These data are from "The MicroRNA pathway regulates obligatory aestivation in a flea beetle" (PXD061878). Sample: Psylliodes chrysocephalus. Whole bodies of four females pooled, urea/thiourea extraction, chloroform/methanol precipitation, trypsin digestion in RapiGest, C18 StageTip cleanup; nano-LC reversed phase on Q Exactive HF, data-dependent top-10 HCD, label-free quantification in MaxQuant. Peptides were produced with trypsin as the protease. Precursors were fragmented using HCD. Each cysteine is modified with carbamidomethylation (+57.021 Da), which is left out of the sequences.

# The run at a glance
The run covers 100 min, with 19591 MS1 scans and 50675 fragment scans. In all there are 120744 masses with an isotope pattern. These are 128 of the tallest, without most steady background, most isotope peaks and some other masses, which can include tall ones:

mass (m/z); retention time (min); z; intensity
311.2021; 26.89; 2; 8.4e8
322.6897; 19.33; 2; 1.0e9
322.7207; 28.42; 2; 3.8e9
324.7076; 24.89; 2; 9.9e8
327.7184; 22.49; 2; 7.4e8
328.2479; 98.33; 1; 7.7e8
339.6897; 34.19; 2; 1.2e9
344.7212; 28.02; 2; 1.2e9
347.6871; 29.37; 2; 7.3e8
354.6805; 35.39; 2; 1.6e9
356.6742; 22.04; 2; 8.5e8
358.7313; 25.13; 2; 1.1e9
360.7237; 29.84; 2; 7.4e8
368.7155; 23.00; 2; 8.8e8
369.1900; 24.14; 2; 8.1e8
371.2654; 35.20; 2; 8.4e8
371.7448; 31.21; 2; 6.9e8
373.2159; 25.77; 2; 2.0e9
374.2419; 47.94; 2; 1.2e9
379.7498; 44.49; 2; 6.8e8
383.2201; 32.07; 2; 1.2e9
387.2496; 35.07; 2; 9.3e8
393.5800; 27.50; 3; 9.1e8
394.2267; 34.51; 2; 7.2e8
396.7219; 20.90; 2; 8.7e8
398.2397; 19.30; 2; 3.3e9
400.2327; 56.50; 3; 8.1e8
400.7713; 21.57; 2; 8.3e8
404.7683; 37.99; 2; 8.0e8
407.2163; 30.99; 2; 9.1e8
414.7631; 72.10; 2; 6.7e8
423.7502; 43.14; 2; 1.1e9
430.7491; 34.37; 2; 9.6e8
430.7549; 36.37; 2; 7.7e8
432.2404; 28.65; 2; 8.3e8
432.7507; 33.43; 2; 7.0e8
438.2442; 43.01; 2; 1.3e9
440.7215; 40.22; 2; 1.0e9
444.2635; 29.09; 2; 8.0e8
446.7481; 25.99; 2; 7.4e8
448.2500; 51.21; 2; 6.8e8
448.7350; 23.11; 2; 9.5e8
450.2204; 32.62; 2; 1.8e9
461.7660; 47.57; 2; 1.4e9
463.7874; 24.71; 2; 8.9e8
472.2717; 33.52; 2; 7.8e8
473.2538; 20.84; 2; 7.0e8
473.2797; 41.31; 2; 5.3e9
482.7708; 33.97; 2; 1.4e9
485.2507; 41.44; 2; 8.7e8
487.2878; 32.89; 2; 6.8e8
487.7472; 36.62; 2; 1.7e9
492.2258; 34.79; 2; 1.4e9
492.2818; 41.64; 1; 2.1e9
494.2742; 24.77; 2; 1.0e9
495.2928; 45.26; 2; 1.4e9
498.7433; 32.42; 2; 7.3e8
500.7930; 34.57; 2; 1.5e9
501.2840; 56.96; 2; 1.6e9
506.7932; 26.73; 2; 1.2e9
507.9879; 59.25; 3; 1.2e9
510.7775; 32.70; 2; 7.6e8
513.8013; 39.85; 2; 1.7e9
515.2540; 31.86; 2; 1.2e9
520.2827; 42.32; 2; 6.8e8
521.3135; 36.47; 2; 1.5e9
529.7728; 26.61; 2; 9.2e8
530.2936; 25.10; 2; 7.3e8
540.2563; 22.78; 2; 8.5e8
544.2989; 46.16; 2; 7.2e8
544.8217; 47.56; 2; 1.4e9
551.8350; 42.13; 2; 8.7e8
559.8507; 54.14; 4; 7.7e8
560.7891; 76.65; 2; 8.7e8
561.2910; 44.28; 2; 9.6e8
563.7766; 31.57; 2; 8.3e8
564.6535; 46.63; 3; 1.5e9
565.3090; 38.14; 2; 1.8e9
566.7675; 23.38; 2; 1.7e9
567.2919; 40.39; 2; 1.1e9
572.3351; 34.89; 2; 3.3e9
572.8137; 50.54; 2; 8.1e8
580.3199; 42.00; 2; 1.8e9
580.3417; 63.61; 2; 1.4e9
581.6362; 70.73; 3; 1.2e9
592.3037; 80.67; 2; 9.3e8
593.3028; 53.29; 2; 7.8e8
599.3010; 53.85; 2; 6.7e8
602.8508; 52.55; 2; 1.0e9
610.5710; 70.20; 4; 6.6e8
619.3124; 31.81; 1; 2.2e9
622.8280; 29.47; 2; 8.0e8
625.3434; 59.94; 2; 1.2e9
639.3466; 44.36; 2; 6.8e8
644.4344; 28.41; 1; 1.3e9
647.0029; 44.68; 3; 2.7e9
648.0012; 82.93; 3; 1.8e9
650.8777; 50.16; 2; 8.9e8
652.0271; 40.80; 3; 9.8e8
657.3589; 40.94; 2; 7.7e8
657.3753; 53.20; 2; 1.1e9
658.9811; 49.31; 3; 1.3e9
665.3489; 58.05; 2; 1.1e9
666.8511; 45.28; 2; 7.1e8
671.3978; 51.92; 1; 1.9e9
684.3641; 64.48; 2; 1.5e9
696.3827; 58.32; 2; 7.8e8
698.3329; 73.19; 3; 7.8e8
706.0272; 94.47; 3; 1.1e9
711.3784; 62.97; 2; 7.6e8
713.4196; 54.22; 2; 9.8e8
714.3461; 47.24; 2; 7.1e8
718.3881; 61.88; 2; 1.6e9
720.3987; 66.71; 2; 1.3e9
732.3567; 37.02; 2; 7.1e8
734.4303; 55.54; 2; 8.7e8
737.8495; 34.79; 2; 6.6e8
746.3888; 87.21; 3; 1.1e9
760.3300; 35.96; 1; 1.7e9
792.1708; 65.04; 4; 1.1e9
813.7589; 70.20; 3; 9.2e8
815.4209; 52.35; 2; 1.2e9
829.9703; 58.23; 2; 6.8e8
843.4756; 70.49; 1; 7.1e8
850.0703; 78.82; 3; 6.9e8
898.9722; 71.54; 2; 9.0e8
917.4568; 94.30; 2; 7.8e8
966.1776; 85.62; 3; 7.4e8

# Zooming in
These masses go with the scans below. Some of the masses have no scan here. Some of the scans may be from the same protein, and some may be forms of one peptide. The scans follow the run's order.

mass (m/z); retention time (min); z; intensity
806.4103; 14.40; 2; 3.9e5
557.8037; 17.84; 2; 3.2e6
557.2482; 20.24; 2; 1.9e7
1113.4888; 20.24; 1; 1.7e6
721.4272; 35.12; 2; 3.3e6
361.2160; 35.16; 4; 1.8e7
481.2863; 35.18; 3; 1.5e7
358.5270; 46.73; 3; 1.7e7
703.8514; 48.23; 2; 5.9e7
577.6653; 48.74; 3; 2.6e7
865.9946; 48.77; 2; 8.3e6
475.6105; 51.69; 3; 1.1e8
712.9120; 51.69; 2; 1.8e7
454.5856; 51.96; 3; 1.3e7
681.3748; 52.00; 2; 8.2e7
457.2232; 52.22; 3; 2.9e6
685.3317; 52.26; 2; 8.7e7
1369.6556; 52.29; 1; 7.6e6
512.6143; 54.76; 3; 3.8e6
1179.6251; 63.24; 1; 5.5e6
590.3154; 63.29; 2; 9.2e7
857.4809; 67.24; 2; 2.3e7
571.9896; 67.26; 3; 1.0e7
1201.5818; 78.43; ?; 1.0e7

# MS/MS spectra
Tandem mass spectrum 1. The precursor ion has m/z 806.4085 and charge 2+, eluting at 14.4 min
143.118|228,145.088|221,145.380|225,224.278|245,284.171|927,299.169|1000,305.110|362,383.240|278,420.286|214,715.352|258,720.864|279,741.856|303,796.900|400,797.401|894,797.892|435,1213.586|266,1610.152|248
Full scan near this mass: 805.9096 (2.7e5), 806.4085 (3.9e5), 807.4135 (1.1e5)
Assignments: y2 284.171, y3 383.240, y10 1213.586, y12²⁺ 720.864, b3 299.169, a2 143.118, prec-H2O²⁺ 796.900, prec-NH3²⁺ 797.401
Ranked matches:
1. AVQVNKEESQDVHK at M+1	85%
2. other	15%

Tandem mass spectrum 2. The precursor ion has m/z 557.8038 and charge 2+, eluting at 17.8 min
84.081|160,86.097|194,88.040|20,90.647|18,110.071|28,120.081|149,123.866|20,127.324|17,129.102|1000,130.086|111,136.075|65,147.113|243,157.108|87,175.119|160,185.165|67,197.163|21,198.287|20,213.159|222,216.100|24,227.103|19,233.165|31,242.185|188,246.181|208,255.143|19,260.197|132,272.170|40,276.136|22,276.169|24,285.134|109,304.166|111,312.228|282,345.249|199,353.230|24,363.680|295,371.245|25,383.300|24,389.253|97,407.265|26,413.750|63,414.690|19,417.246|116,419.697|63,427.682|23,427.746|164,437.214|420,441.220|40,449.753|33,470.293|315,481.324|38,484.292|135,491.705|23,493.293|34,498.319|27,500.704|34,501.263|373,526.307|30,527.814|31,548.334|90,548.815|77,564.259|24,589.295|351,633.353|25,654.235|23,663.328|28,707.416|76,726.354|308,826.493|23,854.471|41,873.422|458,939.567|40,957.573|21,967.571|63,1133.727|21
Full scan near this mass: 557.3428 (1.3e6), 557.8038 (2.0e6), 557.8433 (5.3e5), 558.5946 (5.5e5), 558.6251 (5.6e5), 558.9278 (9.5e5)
Assignments: y1 175.119, y2 304.166, y3 417.246, y5 589.295, y6 726.354, y6²⁺ 363.680, y7 873.422, y7²⁺ 437.214, y8²⁺ 501.263, b2 242.185, b3 389.253, y1-H2O 157.108, b3-H2O 371.245, int KF 276.169, int FH 285.134, immonium K-NH3 84.081, immonium L/I 86.097, immonium D 88.040, immonium H 110.071, immonium F 120.081
Ranked matches:
1. IKFHGDLER	99%
Looks chimeric with: RPVKPEFIK, charge 2, m/z 557.34; its peaks: y1 147.113, y2 260.197, b3 353.230, y3 407.265, b4 481.324, b6 707.416, y8 957.573, b8 967.571

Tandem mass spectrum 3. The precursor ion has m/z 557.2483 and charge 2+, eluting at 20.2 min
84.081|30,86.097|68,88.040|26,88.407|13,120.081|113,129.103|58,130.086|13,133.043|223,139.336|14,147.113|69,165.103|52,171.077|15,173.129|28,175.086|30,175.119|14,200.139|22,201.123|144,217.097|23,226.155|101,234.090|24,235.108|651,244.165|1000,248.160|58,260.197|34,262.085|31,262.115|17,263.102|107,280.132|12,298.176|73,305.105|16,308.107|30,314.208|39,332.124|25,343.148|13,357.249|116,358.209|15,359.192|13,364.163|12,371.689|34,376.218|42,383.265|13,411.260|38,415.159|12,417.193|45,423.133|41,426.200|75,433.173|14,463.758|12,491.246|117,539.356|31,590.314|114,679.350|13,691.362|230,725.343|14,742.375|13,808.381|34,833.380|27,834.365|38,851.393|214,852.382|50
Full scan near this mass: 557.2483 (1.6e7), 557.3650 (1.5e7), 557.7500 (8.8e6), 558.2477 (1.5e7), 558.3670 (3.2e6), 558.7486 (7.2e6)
Assignments: y1 147.113, y2 248.160, y3 376.218, y4 491.246, y5 590.314, y6 691.362, y7 851.393, y7²⁺ 426.200, b2 263.102, b3 423.133, y1-H2O 129.103, y1-NH3 130.086, y3-H2O 358.209, y3-NH3 359.192, y7-H2O 833.380, y7-NH3 834.365, y7-H2O²⁺ 417.193, a1 88.040, a2 235.108, int TV-CO 173.129, int TV 201.123, int CT-CO 234.090, int CT 262.085, int FC 308.107, immonium K-NH3 84.081, immonium F 120.081, immonium C(cam) 133.043
Ranked matches:
1. DFCTVDQTK	99%

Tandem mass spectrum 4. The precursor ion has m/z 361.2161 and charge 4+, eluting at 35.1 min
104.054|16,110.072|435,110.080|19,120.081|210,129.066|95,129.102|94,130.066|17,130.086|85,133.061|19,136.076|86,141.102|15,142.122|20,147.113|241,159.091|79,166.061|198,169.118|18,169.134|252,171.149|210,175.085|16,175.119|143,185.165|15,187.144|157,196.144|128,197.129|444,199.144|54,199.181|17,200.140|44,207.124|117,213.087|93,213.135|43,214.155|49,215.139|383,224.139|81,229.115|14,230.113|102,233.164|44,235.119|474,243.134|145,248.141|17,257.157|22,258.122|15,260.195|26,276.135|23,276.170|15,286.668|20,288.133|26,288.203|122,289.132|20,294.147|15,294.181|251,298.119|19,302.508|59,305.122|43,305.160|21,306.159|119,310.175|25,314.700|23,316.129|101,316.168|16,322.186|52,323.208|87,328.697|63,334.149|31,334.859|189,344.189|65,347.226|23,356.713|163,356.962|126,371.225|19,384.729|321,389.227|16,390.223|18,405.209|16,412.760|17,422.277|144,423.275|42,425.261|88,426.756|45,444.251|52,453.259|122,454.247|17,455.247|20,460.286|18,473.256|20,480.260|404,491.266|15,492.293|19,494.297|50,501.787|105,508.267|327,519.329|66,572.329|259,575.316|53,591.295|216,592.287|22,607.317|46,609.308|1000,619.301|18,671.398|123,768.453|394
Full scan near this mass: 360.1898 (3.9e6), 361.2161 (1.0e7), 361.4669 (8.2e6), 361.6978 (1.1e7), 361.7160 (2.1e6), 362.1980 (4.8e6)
Assignments: y1 175.119, y2 288.203, y3 425.261, y3²⁺ 213.135, y4 572.329, y4²⁺ 286.668, y5 671.398, y6 768.453, y6²⁺ 384.729, y7²⁺ 453.259, y7³⁺ 302.508, y8²⁺ 501.787, y8³⁺ 334.859, b2-H2O 224.139, b3-H2O 323.208, b4-H2O 422.277, b5-H2O 519.329, b6-H2O²⁺ 328.697, b8-H2O²⁺ 426.756, a2 214.155, prec-H2O⁴⁺ 356.713, prec-NH3⁴⁺ 356.962, immonium H 110.072, immonium F 120.081
Ranked matches:
1. QIVVPHPVFHLR	99%

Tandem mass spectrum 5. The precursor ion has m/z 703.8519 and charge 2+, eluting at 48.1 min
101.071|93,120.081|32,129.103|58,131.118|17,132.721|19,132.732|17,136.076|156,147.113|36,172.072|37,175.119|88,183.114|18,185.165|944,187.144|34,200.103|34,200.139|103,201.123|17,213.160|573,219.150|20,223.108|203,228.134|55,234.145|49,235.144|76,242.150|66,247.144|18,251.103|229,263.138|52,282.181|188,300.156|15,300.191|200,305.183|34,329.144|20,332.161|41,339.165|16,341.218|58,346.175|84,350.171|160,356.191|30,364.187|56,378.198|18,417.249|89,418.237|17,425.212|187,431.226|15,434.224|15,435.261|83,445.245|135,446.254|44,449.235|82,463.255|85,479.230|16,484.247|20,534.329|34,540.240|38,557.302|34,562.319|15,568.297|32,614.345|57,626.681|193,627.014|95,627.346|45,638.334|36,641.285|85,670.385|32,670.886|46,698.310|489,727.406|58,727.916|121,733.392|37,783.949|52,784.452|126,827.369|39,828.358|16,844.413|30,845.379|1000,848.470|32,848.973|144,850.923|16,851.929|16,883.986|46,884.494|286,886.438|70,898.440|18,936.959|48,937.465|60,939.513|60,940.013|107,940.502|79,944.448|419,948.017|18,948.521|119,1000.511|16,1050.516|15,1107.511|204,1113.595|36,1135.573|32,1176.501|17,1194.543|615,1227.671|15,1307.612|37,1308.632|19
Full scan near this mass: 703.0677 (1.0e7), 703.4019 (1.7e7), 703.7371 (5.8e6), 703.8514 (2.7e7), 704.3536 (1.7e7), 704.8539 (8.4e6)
Assignments: y1 175.119, y3 425.212, y4 540.240, y5 641.285, y6 698.310, y7 845.379, y8 944.448, y9 1107.511, y10 1194.543, b2 213.160, b3 300.191, b4 463.255, b5 562.319, y7-H2O 827.369, y7-NH3 828.358, b3-H2O 282.181, b4-H2O 445.245, a2 185.165, a4 435.261, a5 534.329, int LS-H2O 183.114, int LS 201.123, int VF-CO 219.150, int SY-CO 223.108, int YV-CO 235.144, int VF 247.144, int SY 251.103, int YV 263.138, int SYV-H2O 332.161, int LSY-H2O 346.175, int SYV 350.171, int LSY 364.187, immonium F 120.081, immonium Y 136.076
Ranked matches:
1. VLSYVFGTDSYR	99%

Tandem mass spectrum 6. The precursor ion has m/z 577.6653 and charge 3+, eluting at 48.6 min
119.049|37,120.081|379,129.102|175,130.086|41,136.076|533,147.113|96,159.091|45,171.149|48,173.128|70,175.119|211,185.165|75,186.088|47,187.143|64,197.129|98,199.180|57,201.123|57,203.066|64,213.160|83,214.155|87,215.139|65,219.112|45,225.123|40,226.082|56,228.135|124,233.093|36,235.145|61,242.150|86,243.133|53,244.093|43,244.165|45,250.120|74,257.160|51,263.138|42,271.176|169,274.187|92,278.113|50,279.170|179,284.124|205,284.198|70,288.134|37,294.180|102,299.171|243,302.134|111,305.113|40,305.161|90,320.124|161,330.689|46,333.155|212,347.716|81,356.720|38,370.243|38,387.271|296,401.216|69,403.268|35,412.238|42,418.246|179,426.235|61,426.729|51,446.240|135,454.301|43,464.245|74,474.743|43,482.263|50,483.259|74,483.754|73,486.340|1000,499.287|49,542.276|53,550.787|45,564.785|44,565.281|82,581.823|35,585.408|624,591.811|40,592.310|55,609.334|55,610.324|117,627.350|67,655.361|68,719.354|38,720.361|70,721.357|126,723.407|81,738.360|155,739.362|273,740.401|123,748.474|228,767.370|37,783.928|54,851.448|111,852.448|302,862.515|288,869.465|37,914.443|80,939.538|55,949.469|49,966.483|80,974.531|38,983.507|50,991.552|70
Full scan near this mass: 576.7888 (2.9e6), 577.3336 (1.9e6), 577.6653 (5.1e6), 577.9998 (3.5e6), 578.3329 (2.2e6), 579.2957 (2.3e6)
Assignments: y1 175.119, y2 274.187, y3 387.271, y4 486.340, y5 585.408, y6 748.474, y7 862.515, y8 991.552, b2 242.150, b3 370.243, b4 499.287, b5 627.350, b7 869.465, b8 983.507, y2-NH3 257.160, y8-NH3 974.531, b2-NH3 225.123, b4-NH3 482.263, b5-H2O 609.334, b5-NH3 610.324, b6-NH3 723.407, b7-NH3 852.448, b7-H2O²⁺ 426.235, b7-NH3²⁺ 426.729, b8-NH3 966.483, b8-H2O²⁺ 483.259, b9-H2O²⁺ 564.785, b9-NH3²⁺ 565.281, a2 214.155, int VL-CO 185.165, int VL 213.160, int LE-CO 215.139, int EN-H2O 226.082, int YV-CO 235.145, int LE 243.133, int EN 244.093, int NY-CO 250.120, int YV 263.138, int NY 278.113, immonium Y 136.076
Ranked matches:
1. QLKEQLENYVVLVR	99%

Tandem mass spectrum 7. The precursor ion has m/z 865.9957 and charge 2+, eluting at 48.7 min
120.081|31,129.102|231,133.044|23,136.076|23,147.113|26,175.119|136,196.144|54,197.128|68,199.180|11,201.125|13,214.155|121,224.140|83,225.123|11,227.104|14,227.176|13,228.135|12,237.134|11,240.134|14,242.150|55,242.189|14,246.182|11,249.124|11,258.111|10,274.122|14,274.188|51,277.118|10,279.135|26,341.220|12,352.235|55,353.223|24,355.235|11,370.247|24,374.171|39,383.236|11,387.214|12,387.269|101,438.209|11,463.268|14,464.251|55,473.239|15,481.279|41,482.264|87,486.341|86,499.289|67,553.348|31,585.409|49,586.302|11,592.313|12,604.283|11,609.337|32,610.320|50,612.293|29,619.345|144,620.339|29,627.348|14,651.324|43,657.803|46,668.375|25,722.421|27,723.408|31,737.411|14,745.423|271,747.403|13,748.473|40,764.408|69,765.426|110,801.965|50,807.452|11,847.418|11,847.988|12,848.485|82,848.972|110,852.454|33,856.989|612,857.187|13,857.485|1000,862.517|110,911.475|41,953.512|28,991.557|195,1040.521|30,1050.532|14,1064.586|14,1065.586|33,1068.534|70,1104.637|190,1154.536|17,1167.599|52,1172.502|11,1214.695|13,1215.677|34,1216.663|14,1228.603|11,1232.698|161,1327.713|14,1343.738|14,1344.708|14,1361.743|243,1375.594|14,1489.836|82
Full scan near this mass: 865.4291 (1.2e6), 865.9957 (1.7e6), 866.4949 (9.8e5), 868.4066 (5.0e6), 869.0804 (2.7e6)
Same neutral mass as scan 6, at another charge and at about the same time. Recurring here: scan 6's y1, y2, y3, y4, y5, y6, y7 and y8.
Assignments: y1 175.119, y2 274.188, y3 387.269, y4 486.341, y5 585.409, y6 748.473, y7 862.517, y8 991.557, y9 1104.637, y10 1232.698, y11 1361.743, y12 1489.836, y12²⁺ 745.423, y13²⁺ 801.965, b2 242.150, b3 370.247, b4 499.289, b5 627.348, b11 1344.708, y10-H2O 1214.695, y10-NH3 1215.677, y11-H2O 1343.738, b2-H2O 224.140, b2-NH3 225.123, b3-H2O 352.235, b3-NH3 353.223, b4-H2O 481.279, b4-NH3 482.264, b5-H2O 609.337, b5-NH3 610.320, b6-H2O 722.421, b6-NH3 723.408, b7-NH3 852.454, a2 214.155, prec-H2O²⁺ 856.989, prec-NH3²⁺ 857.485, int LK 242.189, immonium Y 136.076
Ranked matches:
1. QLKEQLENYVVLVR	99%

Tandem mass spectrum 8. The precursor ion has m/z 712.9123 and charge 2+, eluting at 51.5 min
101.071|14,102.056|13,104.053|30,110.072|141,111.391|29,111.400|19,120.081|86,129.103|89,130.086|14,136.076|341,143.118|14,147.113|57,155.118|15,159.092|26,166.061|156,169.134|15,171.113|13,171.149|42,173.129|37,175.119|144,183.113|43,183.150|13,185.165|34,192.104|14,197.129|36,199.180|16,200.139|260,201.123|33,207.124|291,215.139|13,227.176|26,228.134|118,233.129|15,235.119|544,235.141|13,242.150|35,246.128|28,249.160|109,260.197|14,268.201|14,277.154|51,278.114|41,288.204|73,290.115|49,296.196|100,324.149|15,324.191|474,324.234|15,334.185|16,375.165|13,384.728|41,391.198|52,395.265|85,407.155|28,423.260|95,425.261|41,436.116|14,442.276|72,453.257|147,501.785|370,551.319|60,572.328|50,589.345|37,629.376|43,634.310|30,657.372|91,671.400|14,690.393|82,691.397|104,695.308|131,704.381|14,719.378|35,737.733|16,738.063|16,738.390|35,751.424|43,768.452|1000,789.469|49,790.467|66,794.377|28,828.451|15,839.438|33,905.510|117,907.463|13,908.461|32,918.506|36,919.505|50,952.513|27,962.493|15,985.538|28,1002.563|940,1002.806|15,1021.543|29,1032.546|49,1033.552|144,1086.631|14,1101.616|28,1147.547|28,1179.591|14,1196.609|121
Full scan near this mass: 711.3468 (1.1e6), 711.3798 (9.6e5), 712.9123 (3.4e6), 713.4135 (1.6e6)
Compared with scan 4, this peptide measures about 17.03 Da lighter. Recurring here: scan 4's y2, y3, y4, y5, y6, y6²⁺, y7²⁺ and y8²⁺.
Assignments: y1 175.119, y2 288.204, y3 425.261, y4 572.328, y5 671.400, y6 768.452, y6²⁺ 384.728, y7 905.510, y7²⁺ 453.257, y8 1002.563, y8²⁺ 501.785, y9²⁺ 551.319, b3 324.191, b4 423.260, b6 657.372, y6-NH3 751.424, y8-NH3 985.538, a2 197.129, a3 296.196, a4 395.265, a6 629.376, int PH-CO 207.124, int PH 235.119, int VPH 334.185, immonium Q 101.071, immonium H 110.072, immonium F 120.081
Ranked matches:
1. [-17.0265]-QIVVPHPVFHLR	99%
Looks chimeric with: NLYNEVTFPVAR, charge 2, m/z 711.87; its peaks: b2 228.134, b3 391.198, y4 442.276, y5 589.345, y6 690.393, y8 918.506, y9 1032.546

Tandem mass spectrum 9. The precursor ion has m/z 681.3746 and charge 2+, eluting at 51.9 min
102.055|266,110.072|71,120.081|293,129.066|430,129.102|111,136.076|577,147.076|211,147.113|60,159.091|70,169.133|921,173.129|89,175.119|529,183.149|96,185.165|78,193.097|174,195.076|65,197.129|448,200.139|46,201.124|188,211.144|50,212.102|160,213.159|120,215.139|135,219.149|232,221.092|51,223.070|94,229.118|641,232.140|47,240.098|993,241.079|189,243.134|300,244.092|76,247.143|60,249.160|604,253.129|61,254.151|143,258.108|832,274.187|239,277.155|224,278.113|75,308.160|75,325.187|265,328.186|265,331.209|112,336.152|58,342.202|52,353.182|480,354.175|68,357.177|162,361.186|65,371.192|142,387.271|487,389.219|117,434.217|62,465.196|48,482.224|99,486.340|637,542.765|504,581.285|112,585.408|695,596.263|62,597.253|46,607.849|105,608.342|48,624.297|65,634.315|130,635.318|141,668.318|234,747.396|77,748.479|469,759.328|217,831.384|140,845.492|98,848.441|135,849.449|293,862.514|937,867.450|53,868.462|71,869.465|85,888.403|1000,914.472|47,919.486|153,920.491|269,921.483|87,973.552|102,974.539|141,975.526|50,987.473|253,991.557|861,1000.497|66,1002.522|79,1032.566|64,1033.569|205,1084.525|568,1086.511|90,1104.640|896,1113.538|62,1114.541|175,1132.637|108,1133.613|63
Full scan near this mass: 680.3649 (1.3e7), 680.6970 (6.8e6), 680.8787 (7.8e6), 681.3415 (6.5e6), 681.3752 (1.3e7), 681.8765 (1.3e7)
Compared with scan 6, the neutral mass is about 369.24 Da lighter. Shared peaks include that scan's y1, y2, y3, y4, y5, y7 and y8. Moved by the same mass: scan 6's b5 to 258.108 (b2 here).
Assignments: y1 175.119, y2 274.187, y3 387.271, y4 486.340, y5 585.408, y7 862.514, y8 991.557, y9 1104.640, b2 258.108, b3 371.192, y7-NH3 845.492, y8-H2O 973.552, y8-NH3 974.539, y10-H2O²⁺ 607.849, y10-NH3²⁺ 608.342, b2-H2O 240.098, b2-NH3 241.079, b3-H2O 353.182, b4-H2O 482.224, b5-H2O 596.263, b5-NH3 597.253, b6-H2O 759.328, a1 102.055, int VL-CO 185.165, int VL 213.159, int LE-CO 215.139, int LE 243.134, int EN 244.092, int NY 278.113, int LEN 357.177, immonium Y 136.076
Ranked matches:
1. EQLENYVVLVR	99%

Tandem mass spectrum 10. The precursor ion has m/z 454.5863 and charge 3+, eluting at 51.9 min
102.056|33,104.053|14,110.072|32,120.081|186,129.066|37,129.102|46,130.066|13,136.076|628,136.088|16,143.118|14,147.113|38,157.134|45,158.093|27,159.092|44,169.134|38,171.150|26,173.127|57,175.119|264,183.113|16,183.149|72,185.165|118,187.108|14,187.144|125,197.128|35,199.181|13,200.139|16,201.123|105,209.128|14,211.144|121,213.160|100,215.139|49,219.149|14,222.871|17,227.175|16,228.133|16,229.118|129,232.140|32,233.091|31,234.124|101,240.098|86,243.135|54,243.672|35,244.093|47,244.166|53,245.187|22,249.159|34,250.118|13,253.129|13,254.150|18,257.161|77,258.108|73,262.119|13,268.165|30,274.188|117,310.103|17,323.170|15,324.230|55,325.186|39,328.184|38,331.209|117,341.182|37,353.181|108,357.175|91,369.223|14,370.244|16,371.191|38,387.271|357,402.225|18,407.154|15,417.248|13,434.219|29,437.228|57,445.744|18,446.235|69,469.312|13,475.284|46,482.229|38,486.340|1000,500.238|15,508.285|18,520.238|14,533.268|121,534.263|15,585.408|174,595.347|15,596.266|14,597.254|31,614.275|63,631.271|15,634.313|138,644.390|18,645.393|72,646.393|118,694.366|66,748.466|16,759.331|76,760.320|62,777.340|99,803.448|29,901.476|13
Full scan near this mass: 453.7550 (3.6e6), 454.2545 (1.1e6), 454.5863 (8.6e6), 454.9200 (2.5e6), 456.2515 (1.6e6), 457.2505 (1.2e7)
Same neutral mass as scan 9, at another charge and at about the same time. The peaks in common include that scan's b2, b3, y1, y2, y3, y4 and y5.
Assignments: y1 175.119, y2 274.188, y3 387.271, y4 486.340, y4²⁺ 243.672, y5 585.408, y6 748.466, b2 258.108, b3 371.191, b4 500.238, b5 614.275, b6 777.340, y1-NH3 158.093, y2-NH3 257.161, y3-NH3 370.244, y4-NH3 469.312, b2-H2O 240.098, b3-H2O 353.181, b4-H2O 482.229, b5-H2O 596.266, b5-NH3 597.254, b6-H2O 759.331, b6-NH3 760.320, a1 102.056, int VL-CO 185.165, int VL 213.160, int LE-CO 215.139, int LE 243.135, int EN 244.093, int LEN 357.175, int ENY 407.154, int LENY 520.238, immonium Y 136.076
Ranked matches:
1. EQLENYVVLVR	99%

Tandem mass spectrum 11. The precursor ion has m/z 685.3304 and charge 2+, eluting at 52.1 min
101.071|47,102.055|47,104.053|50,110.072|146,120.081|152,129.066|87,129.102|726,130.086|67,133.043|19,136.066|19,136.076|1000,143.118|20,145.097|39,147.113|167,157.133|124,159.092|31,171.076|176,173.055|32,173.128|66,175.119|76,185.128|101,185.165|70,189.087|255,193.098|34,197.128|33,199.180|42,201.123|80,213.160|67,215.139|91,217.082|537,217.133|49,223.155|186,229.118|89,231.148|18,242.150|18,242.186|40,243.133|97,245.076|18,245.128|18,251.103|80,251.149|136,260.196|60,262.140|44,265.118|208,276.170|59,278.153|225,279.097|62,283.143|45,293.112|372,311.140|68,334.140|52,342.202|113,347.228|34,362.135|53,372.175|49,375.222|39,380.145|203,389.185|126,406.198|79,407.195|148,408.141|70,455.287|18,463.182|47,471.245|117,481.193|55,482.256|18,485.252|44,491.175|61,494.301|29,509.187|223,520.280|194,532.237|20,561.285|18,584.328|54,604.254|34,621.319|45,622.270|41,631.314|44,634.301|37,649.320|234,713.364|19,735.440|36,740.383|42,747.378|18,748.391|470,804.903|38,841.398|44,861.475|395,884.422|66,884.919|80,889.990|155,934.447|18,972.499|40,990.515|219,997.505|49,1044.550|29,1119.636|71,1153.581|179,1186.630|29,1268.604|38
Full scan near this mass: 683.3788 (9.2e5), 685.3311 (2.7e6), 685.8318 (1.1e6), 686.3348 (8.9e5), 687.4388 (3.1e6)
Assignments: y1 147.113, y2 278.153, y3 407.195, y4 520.280, y5 649.320, y6 748.391, y7 861.475, y8 990.515, y9 1153.581, y10 1268.604, b2 217.082, b3 380.145, b4 509.187, b5 622.270, y1-H2O 129.102, y1-NH3 130.086, y3-H2O 389.185, y5-H2O 631.314, y8-H2O 972.499, b3-H2O 362.135, b4-H2O 491.175, b5-H2O 604.254, a2 189.087, a4 481.193, int IV-CO 185.165, int VE-CO 201.123, int IV 213.160, int EI-CO 215.139, int VE 229.118, int EI 243.133, int DY-CO 251.103, int YE-CO 265.118, int DY 279.097, int YE 293.112, int EIV 342.202, int EIE 372.175, int YEI 406.198, int DYE 408.141, int IVEI 455.287, int EIVE 471.245, immonium E 102.055, immonium M 104.053, immonium Y 136.076
Ranked matches:
1. TDYEIVEIEMK	99%

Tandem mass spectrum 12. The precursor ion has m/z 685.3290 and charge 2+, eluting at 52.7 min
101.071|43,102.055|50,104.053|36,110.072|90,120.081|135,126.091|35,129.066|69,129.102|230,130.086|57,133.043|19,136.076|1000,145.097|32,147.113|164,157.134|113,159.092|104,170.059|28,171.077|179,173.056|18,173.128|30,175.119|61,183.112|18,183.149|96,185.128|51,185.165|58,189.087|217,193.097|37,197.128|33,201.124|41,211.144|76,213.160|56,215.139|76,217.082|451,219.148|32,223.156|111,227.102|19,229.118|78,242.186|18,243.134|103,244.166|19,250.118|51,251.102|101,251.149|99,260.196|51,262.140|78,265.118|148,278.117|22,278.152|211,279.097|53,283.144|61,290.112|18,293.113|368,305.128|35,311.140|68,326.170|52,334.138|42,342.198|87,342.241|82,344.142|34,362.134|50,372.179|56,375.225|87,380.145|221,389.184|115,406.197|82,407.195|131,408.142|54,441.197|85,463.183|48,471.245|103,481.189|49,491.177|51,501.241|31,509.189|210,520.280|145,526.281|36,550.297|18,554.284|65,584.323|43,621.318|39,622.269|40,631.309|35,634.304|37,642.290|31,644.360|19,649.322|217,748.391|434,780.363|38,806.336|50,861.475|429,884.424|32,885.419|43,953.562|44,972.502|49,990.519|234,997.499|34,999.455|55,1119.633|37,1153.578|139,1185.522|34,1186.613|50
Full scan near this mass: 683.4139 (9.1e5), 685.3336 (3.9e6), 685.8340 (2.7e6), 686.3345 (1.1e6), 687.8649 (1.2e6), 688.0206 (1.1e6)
Same precursor as scan 11. Shared peaks include scan 11's y2, y3, y4, y5, y6, y7, y8 and y9.
Assignments: y1 147.113, y2 278.152, y3 407.195, y4 520.280, y5 649.322, y6 748.391, y7 861.475, y8 990.519, y9 1153.578, b2 217.082, b3 380.145, b4 509.189, b5 622.269, y1-H2O 129.102, y1-NH3 130.086, y3-H2O 389.184, y5-H2O 631.309, y8-H2O 972.502, b3-H2O 362.134, b4-H2O 491.177, a2 189.087, a4 481.189, int IV-CO 185.165, int VE-CO 201.124, int IV 213.160, int EI-CO 215.139, int VE 229.118, int EI 243.134, int DY-CO 251.102, int YE-CO 265.118, int DY 279.097, int YE 293.113, int EIE 372.179, int YEI 406.197, int DYE 408.142, int EIVE 471.245, immonium E 102.055, immonium M 104.053, immonium Y 136.076
Ranked matches:
1. TDYEIVEIEMK	99%

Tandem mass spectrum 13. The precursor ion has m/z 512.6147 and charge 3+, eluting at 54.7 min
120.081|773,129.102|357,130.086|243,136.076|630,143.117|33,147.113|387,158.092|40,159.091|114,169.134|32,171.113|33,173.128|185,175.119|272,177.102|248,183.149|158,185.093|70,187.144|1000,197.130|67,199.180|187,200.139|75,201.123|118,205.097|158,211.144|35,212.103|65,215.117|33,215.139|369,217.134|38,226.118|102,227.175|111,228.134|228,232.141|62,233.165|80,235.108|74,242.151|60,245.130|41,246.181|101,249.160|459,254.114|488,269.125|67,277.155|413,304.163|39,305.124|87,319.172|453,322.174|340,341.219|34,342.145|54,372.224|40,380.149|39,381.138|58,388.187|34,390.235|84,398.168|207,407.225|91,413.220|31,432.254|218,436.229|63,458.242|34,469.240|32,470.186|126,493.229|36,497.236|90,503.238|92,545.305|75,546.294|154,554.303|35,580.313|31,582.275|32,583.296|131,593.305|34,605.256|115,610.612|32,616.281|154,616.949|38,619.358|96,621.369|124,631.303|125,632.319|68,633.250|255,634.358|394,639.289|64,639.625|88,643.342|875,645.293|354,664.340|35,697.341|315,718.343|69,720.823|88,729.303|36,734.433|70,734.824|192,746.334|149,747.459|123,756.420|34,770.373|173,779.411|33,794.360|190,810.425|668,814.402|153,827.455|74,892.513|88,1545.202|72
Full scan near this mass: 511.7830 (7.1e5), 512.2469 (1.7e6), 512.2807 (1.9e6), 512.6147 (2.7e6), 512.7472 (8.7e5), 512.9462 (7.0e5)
Assignments: y1 147.113, y2 246.181, y5 546.294, y6 643.342, y6²⁺ 322.174, y7 756.420, y8 827.455, b2 205.097, b3 304.163, b5 545.305, b7 779.411, y1-H2O 129.102, y1-NH3 130.086, y8-NH3 810.425, a2 177.102, int PNG 269.125, int VQI 341.219, int PNGE 398.168, int PNGEV 497.236, immonium F 120.081, immonium Y 136.076
Ranked matches:
1. GFVQIYALPNGEVK at M+1	99%

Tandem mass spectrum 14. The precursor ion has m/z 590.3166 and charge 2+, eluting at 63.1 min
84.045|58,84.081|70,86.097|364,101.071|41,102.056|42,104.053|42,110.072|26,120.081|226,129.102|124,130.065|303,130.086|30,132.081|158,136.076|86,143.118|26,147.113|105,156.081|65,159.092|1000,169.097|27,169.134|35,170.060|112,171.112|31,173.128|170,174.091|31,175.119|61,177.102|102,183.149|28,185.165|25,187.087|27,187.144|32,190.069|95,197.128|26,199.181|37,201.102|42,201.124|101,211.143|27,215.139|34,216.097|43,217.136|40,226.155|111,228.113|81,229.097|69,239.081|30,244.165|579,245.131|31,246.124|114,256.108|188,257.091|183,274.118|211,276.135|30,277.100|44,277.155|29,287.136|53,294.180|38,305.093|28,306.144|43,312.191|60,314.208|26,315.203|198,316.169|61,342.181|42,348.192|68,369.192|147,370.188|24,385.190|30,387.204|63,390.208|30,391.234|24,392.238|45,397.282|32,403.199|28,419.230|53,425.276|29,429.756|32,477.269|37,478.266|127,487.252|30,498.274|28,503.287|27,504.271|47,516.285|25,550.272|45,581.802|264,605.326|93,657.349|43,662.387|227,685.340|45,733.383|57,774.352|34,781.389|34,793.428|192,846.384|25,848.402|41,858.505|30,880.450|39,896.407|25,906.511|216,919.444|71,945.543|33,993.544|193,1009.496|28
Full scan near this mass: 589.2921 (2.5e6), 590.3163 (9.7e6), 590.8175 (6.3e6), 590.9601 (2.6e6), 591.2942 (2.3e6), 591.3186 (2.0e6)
Assignments: y1 147.113, y2 244.165, y3 315.203, y4 478.266, y6 662.387, y7 793.428, y8 906.511, y9 993.544, b2 274.118, b3 387.204, y1-H2O 129.102, y1-NH3 130.086, y2-H2O 226.155, b2-H2O 256.108, b3-H2O 369.192, a2 246.124, prec-NH3²⁺ 581.802, int AP 169.097, int SL-CO 173.128, int SL 201.124, int LM-CO 217.136, int LM 245.131, int LY 277.155, int LMA 316.169, int ALY 348.192, int SLMA 403.199, int ALYA 419.230, immonium K-NH3 84.081, immonium L/I 86.097, immonium M 104.053, immonium Y 136.076, immonium W 159.092
Ranked matches:
1. WSLMALYAPK	99%

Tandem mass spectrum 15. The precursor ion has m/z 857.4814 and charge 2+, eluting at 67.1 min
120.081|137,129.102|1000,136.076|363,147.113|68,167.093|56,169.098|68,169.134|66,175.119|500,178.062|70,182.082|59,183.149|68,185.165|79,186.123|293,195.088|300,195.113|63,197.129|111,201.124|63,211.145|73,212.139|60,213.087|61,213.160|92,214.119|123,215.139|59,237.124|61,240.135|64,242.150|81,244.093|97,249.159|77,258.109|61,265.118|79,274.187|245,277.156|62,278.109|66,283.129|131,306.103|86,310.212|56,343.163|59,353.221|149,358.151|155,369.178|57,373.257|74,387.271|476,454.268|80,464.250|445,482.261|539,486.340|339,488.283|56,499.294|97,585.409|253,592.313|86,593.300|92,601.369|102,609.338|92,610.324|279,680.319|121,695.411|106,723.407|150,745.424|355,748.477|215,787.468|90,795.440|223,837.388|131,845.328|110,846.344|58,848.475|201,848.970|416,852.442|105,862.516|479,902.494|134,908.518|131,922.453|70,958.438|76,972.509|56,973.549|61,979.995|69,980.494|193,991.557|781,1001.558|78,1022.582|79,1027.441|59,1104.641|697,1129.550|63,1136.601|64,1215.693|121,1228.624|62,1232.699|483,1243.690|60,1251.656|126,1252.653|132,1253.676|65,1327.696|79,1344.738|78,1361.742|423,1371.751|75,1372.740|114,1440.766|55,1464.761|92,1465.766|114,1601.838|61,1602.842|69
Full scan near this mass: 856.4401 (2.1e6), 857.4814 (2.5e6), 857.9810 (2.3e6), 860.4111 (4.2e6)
Against scan 6, the neutral mass is about 17.03 Da lighter. Recurring here: that scan's y1, y2, y3, y4, y5, y6, y7 and y8. Shifted by that mass: that scan's b3 to 353.221, b4 to 482.261, b5 to 610.324, b7 to 852.442.
Assignments: y1 175.119, y2 274.187, y3 387.271, y4 486.340, y5 585.409, y6 748.477, y7 862.516, y8 991.557, y9 1104.641, y10 1232.699, y11 1361.742, y12²⁺ 745.424, b3 353.221, b4 482.261, b5 610.324, b6 723.407, b7 852.442, b9 1129.550, b10 1228.624, b11 1327.696, b12 1440.766, y8-H2O 973.549, b4-H2O 464.250, b5-H2O 592.313, b5-NH3 593.300, a2 197.129, a4 454.268, a6 695.411, prec-H2O²⁺ 848.475, prec-NH3²⁺ 848.970, int VL-CO 185.165, int VL 213.160, int QL 242.150, int EN 244.093, int EQ 258.109, immonium Y 136.076
Ranked matches:
1. [-17.0265]-QLKEQLENYVVLVR	99%

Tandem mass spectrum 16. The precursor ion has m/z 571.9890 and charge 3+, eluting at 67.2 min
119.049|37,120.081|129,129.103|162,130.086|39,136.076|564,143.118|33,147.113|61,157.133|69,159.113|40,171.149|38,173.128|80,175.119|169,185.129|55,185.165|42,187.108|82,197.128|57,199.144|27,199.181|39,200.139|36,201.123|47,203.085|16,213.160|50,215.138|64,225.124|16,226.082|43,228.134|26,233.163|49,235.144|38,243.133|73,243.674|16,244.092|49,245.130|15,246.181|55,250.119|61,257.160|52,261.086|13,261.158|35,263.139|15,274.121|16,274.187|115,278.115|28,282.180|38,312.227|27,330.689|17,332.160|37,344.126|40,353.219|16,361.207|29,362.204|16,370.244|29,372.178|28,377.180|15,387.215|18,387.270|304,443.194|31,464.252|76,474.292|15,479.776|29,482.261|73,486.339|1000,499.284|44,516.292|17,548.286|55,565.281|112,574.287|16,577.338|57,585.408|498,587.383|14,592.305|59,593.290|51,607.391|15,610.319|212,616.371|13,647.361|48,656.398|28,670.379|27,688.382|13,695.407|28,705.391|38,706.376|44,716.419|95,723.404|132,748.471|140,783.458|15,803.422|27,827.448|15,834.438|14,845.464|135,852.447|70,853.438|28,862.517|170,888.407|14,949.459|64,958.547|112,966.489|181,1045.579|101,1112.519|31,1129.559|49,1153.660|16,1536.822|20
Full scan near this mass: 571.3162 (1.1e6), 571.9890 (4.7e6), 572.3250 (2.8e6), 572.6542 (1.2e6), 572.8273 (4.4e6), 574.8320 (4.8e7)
The same neutral mass as scan 15, in a different charge state and at about the same time. The peaks in common include scan 15's b9, y1, y2, y3, y4, y5, y6 and y7.
Assignments: y1 175.119, y2 274.187, y3 387.270, y4 486.339, y4²⁺ 243.674, y5 585.408, y6 748.471, y7 862.517, b2 225.124, b3 353.219, b4 482.261, b5 610.319, b6 723.404, b6²⁺ 362.204, b7 852.447, b8 966.489, b9 1129.559, b9²⁺ 565.281, y2-NH3 257.160, y3-NH3 370.244, b4-H2O 464.252, b5-H2O 592.305, b5-NH3 593.290, b6-H2O 705.391, b6-NH3 706.376, b7-H2O 834.438, b8-NH3 949.459, b9-NH3 1112.519, a2 197.128, a6 695.407, int VV-CO 171.149, int VL-CO 185.165, int VV 199.144, int VL 213.160, int LE-CO 215.138, int EN-H2O 226.082, int YV-CO 235.144, int LE 243.133, int EN 244.092, int NY-CO 250.119, int YV 263.139, int NY 278.115, int VVL 312.227, int NYV 377.180, int LKEQ 499.284, immonium Y 136.076
Ranked matches:
1. [-17.0265]-QLKEQLENYVVLVR	99%

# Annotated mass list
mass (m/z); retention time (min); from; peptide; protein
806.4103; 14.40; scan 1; AVQVNKEESQDVHK at M+1; Vitellogenin (A0A9P0GA57)
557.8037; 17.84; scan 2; IKFHGDLER; Vitellogenin (A0A9P0GA57)
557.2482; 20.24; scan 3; DFCTVDQTK; Vitellogenin (A0A9P0GA57)
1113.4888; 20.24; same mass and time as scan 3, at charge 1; DFCTVDQTK; Vitellogenin (A0A9P0GA57)
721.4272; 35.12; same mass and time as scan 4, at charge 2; QIVVPHPVFHLR; Vitellogenin (A0A9P0GA57)
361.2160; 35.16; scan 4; QIVVPHPVFHLR; Vitellogenin (A0A9P0GA57)
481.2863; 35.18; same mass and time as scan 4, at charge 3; QIVVPHPVFHLR; Vitellogenin (A0A9P0GA57)
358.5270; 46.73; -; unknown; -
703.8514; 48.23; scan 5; VLSYVFGTDSYR; Vitellogenin (A0A9P0GA57)
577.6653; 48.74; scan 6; QLKEQLENYVVLVR; Vitellogenin (A0A9P0GA57)
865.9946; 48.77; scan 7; QLKEQLENYVVLVR; Vitellogenin (A0A9P0GA57)
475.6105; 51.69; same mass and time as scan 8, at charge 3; [-17.0265]-QIVVPHPVFHLR; Vitellogenin (A0A9P0GA57)
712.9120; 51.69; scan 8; [-17.0265]-QIVVPHPVFHLR; Vitellogenin (A0A9P0GA57)
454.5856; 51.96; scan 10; EQLENYVVLVR; Vitellogenin (A0A9P0GA57)
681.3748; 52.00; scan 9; EQLENYVVLVR; Vitellogenin (A0A9P0GA57)
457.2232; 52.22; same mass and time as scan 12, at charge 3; TDYEIVEIEMK; Vitellogenin (A0A9P0GA57)
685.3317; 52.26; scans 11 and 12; TDYEIVEIEMK; Vitellogenin (A0A9P0GA57)
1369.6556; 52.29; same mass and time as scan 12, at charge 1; TDYEIVEIEMK; Vitellogenin (A0A9P0GA57)
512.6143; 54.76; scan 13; GFVQIYALPNGEVK at M+1; Vitellogenin (A0A9P0GA57)
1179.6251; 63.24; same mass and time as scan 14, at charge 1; WSLMALYAPK; Vitellogenin (A0A9P0GA57)
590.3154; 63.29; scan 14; WSLMALYAPK; Vitellogenin (A0A9P0GA57)
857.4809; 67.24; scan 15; [-17.0265]-QLKEQLENYVVLVR; Vitellogenin (A0A9P0GA57)
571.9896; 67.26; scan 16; [-17.0265]-QLKEQLENYVVLVR; Vitellogenin (A0A9P0GA57)
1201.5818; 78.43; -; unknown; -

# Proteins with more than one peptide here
- Scans 1, 2, 3, 4, 5, 6, 7, 8, 9, 10, 11, 12, 13, 14, 15 and 16: 10 peptides of Vitellogenin (PSYICH_LOCUS4159, A0A9P0GA57). These scans cover residues 1408-1416, 1441-1452, 1455-1475, 1492-1501, 1517-1530, 1550-1560 and 1574-1601 of its 1802 residues.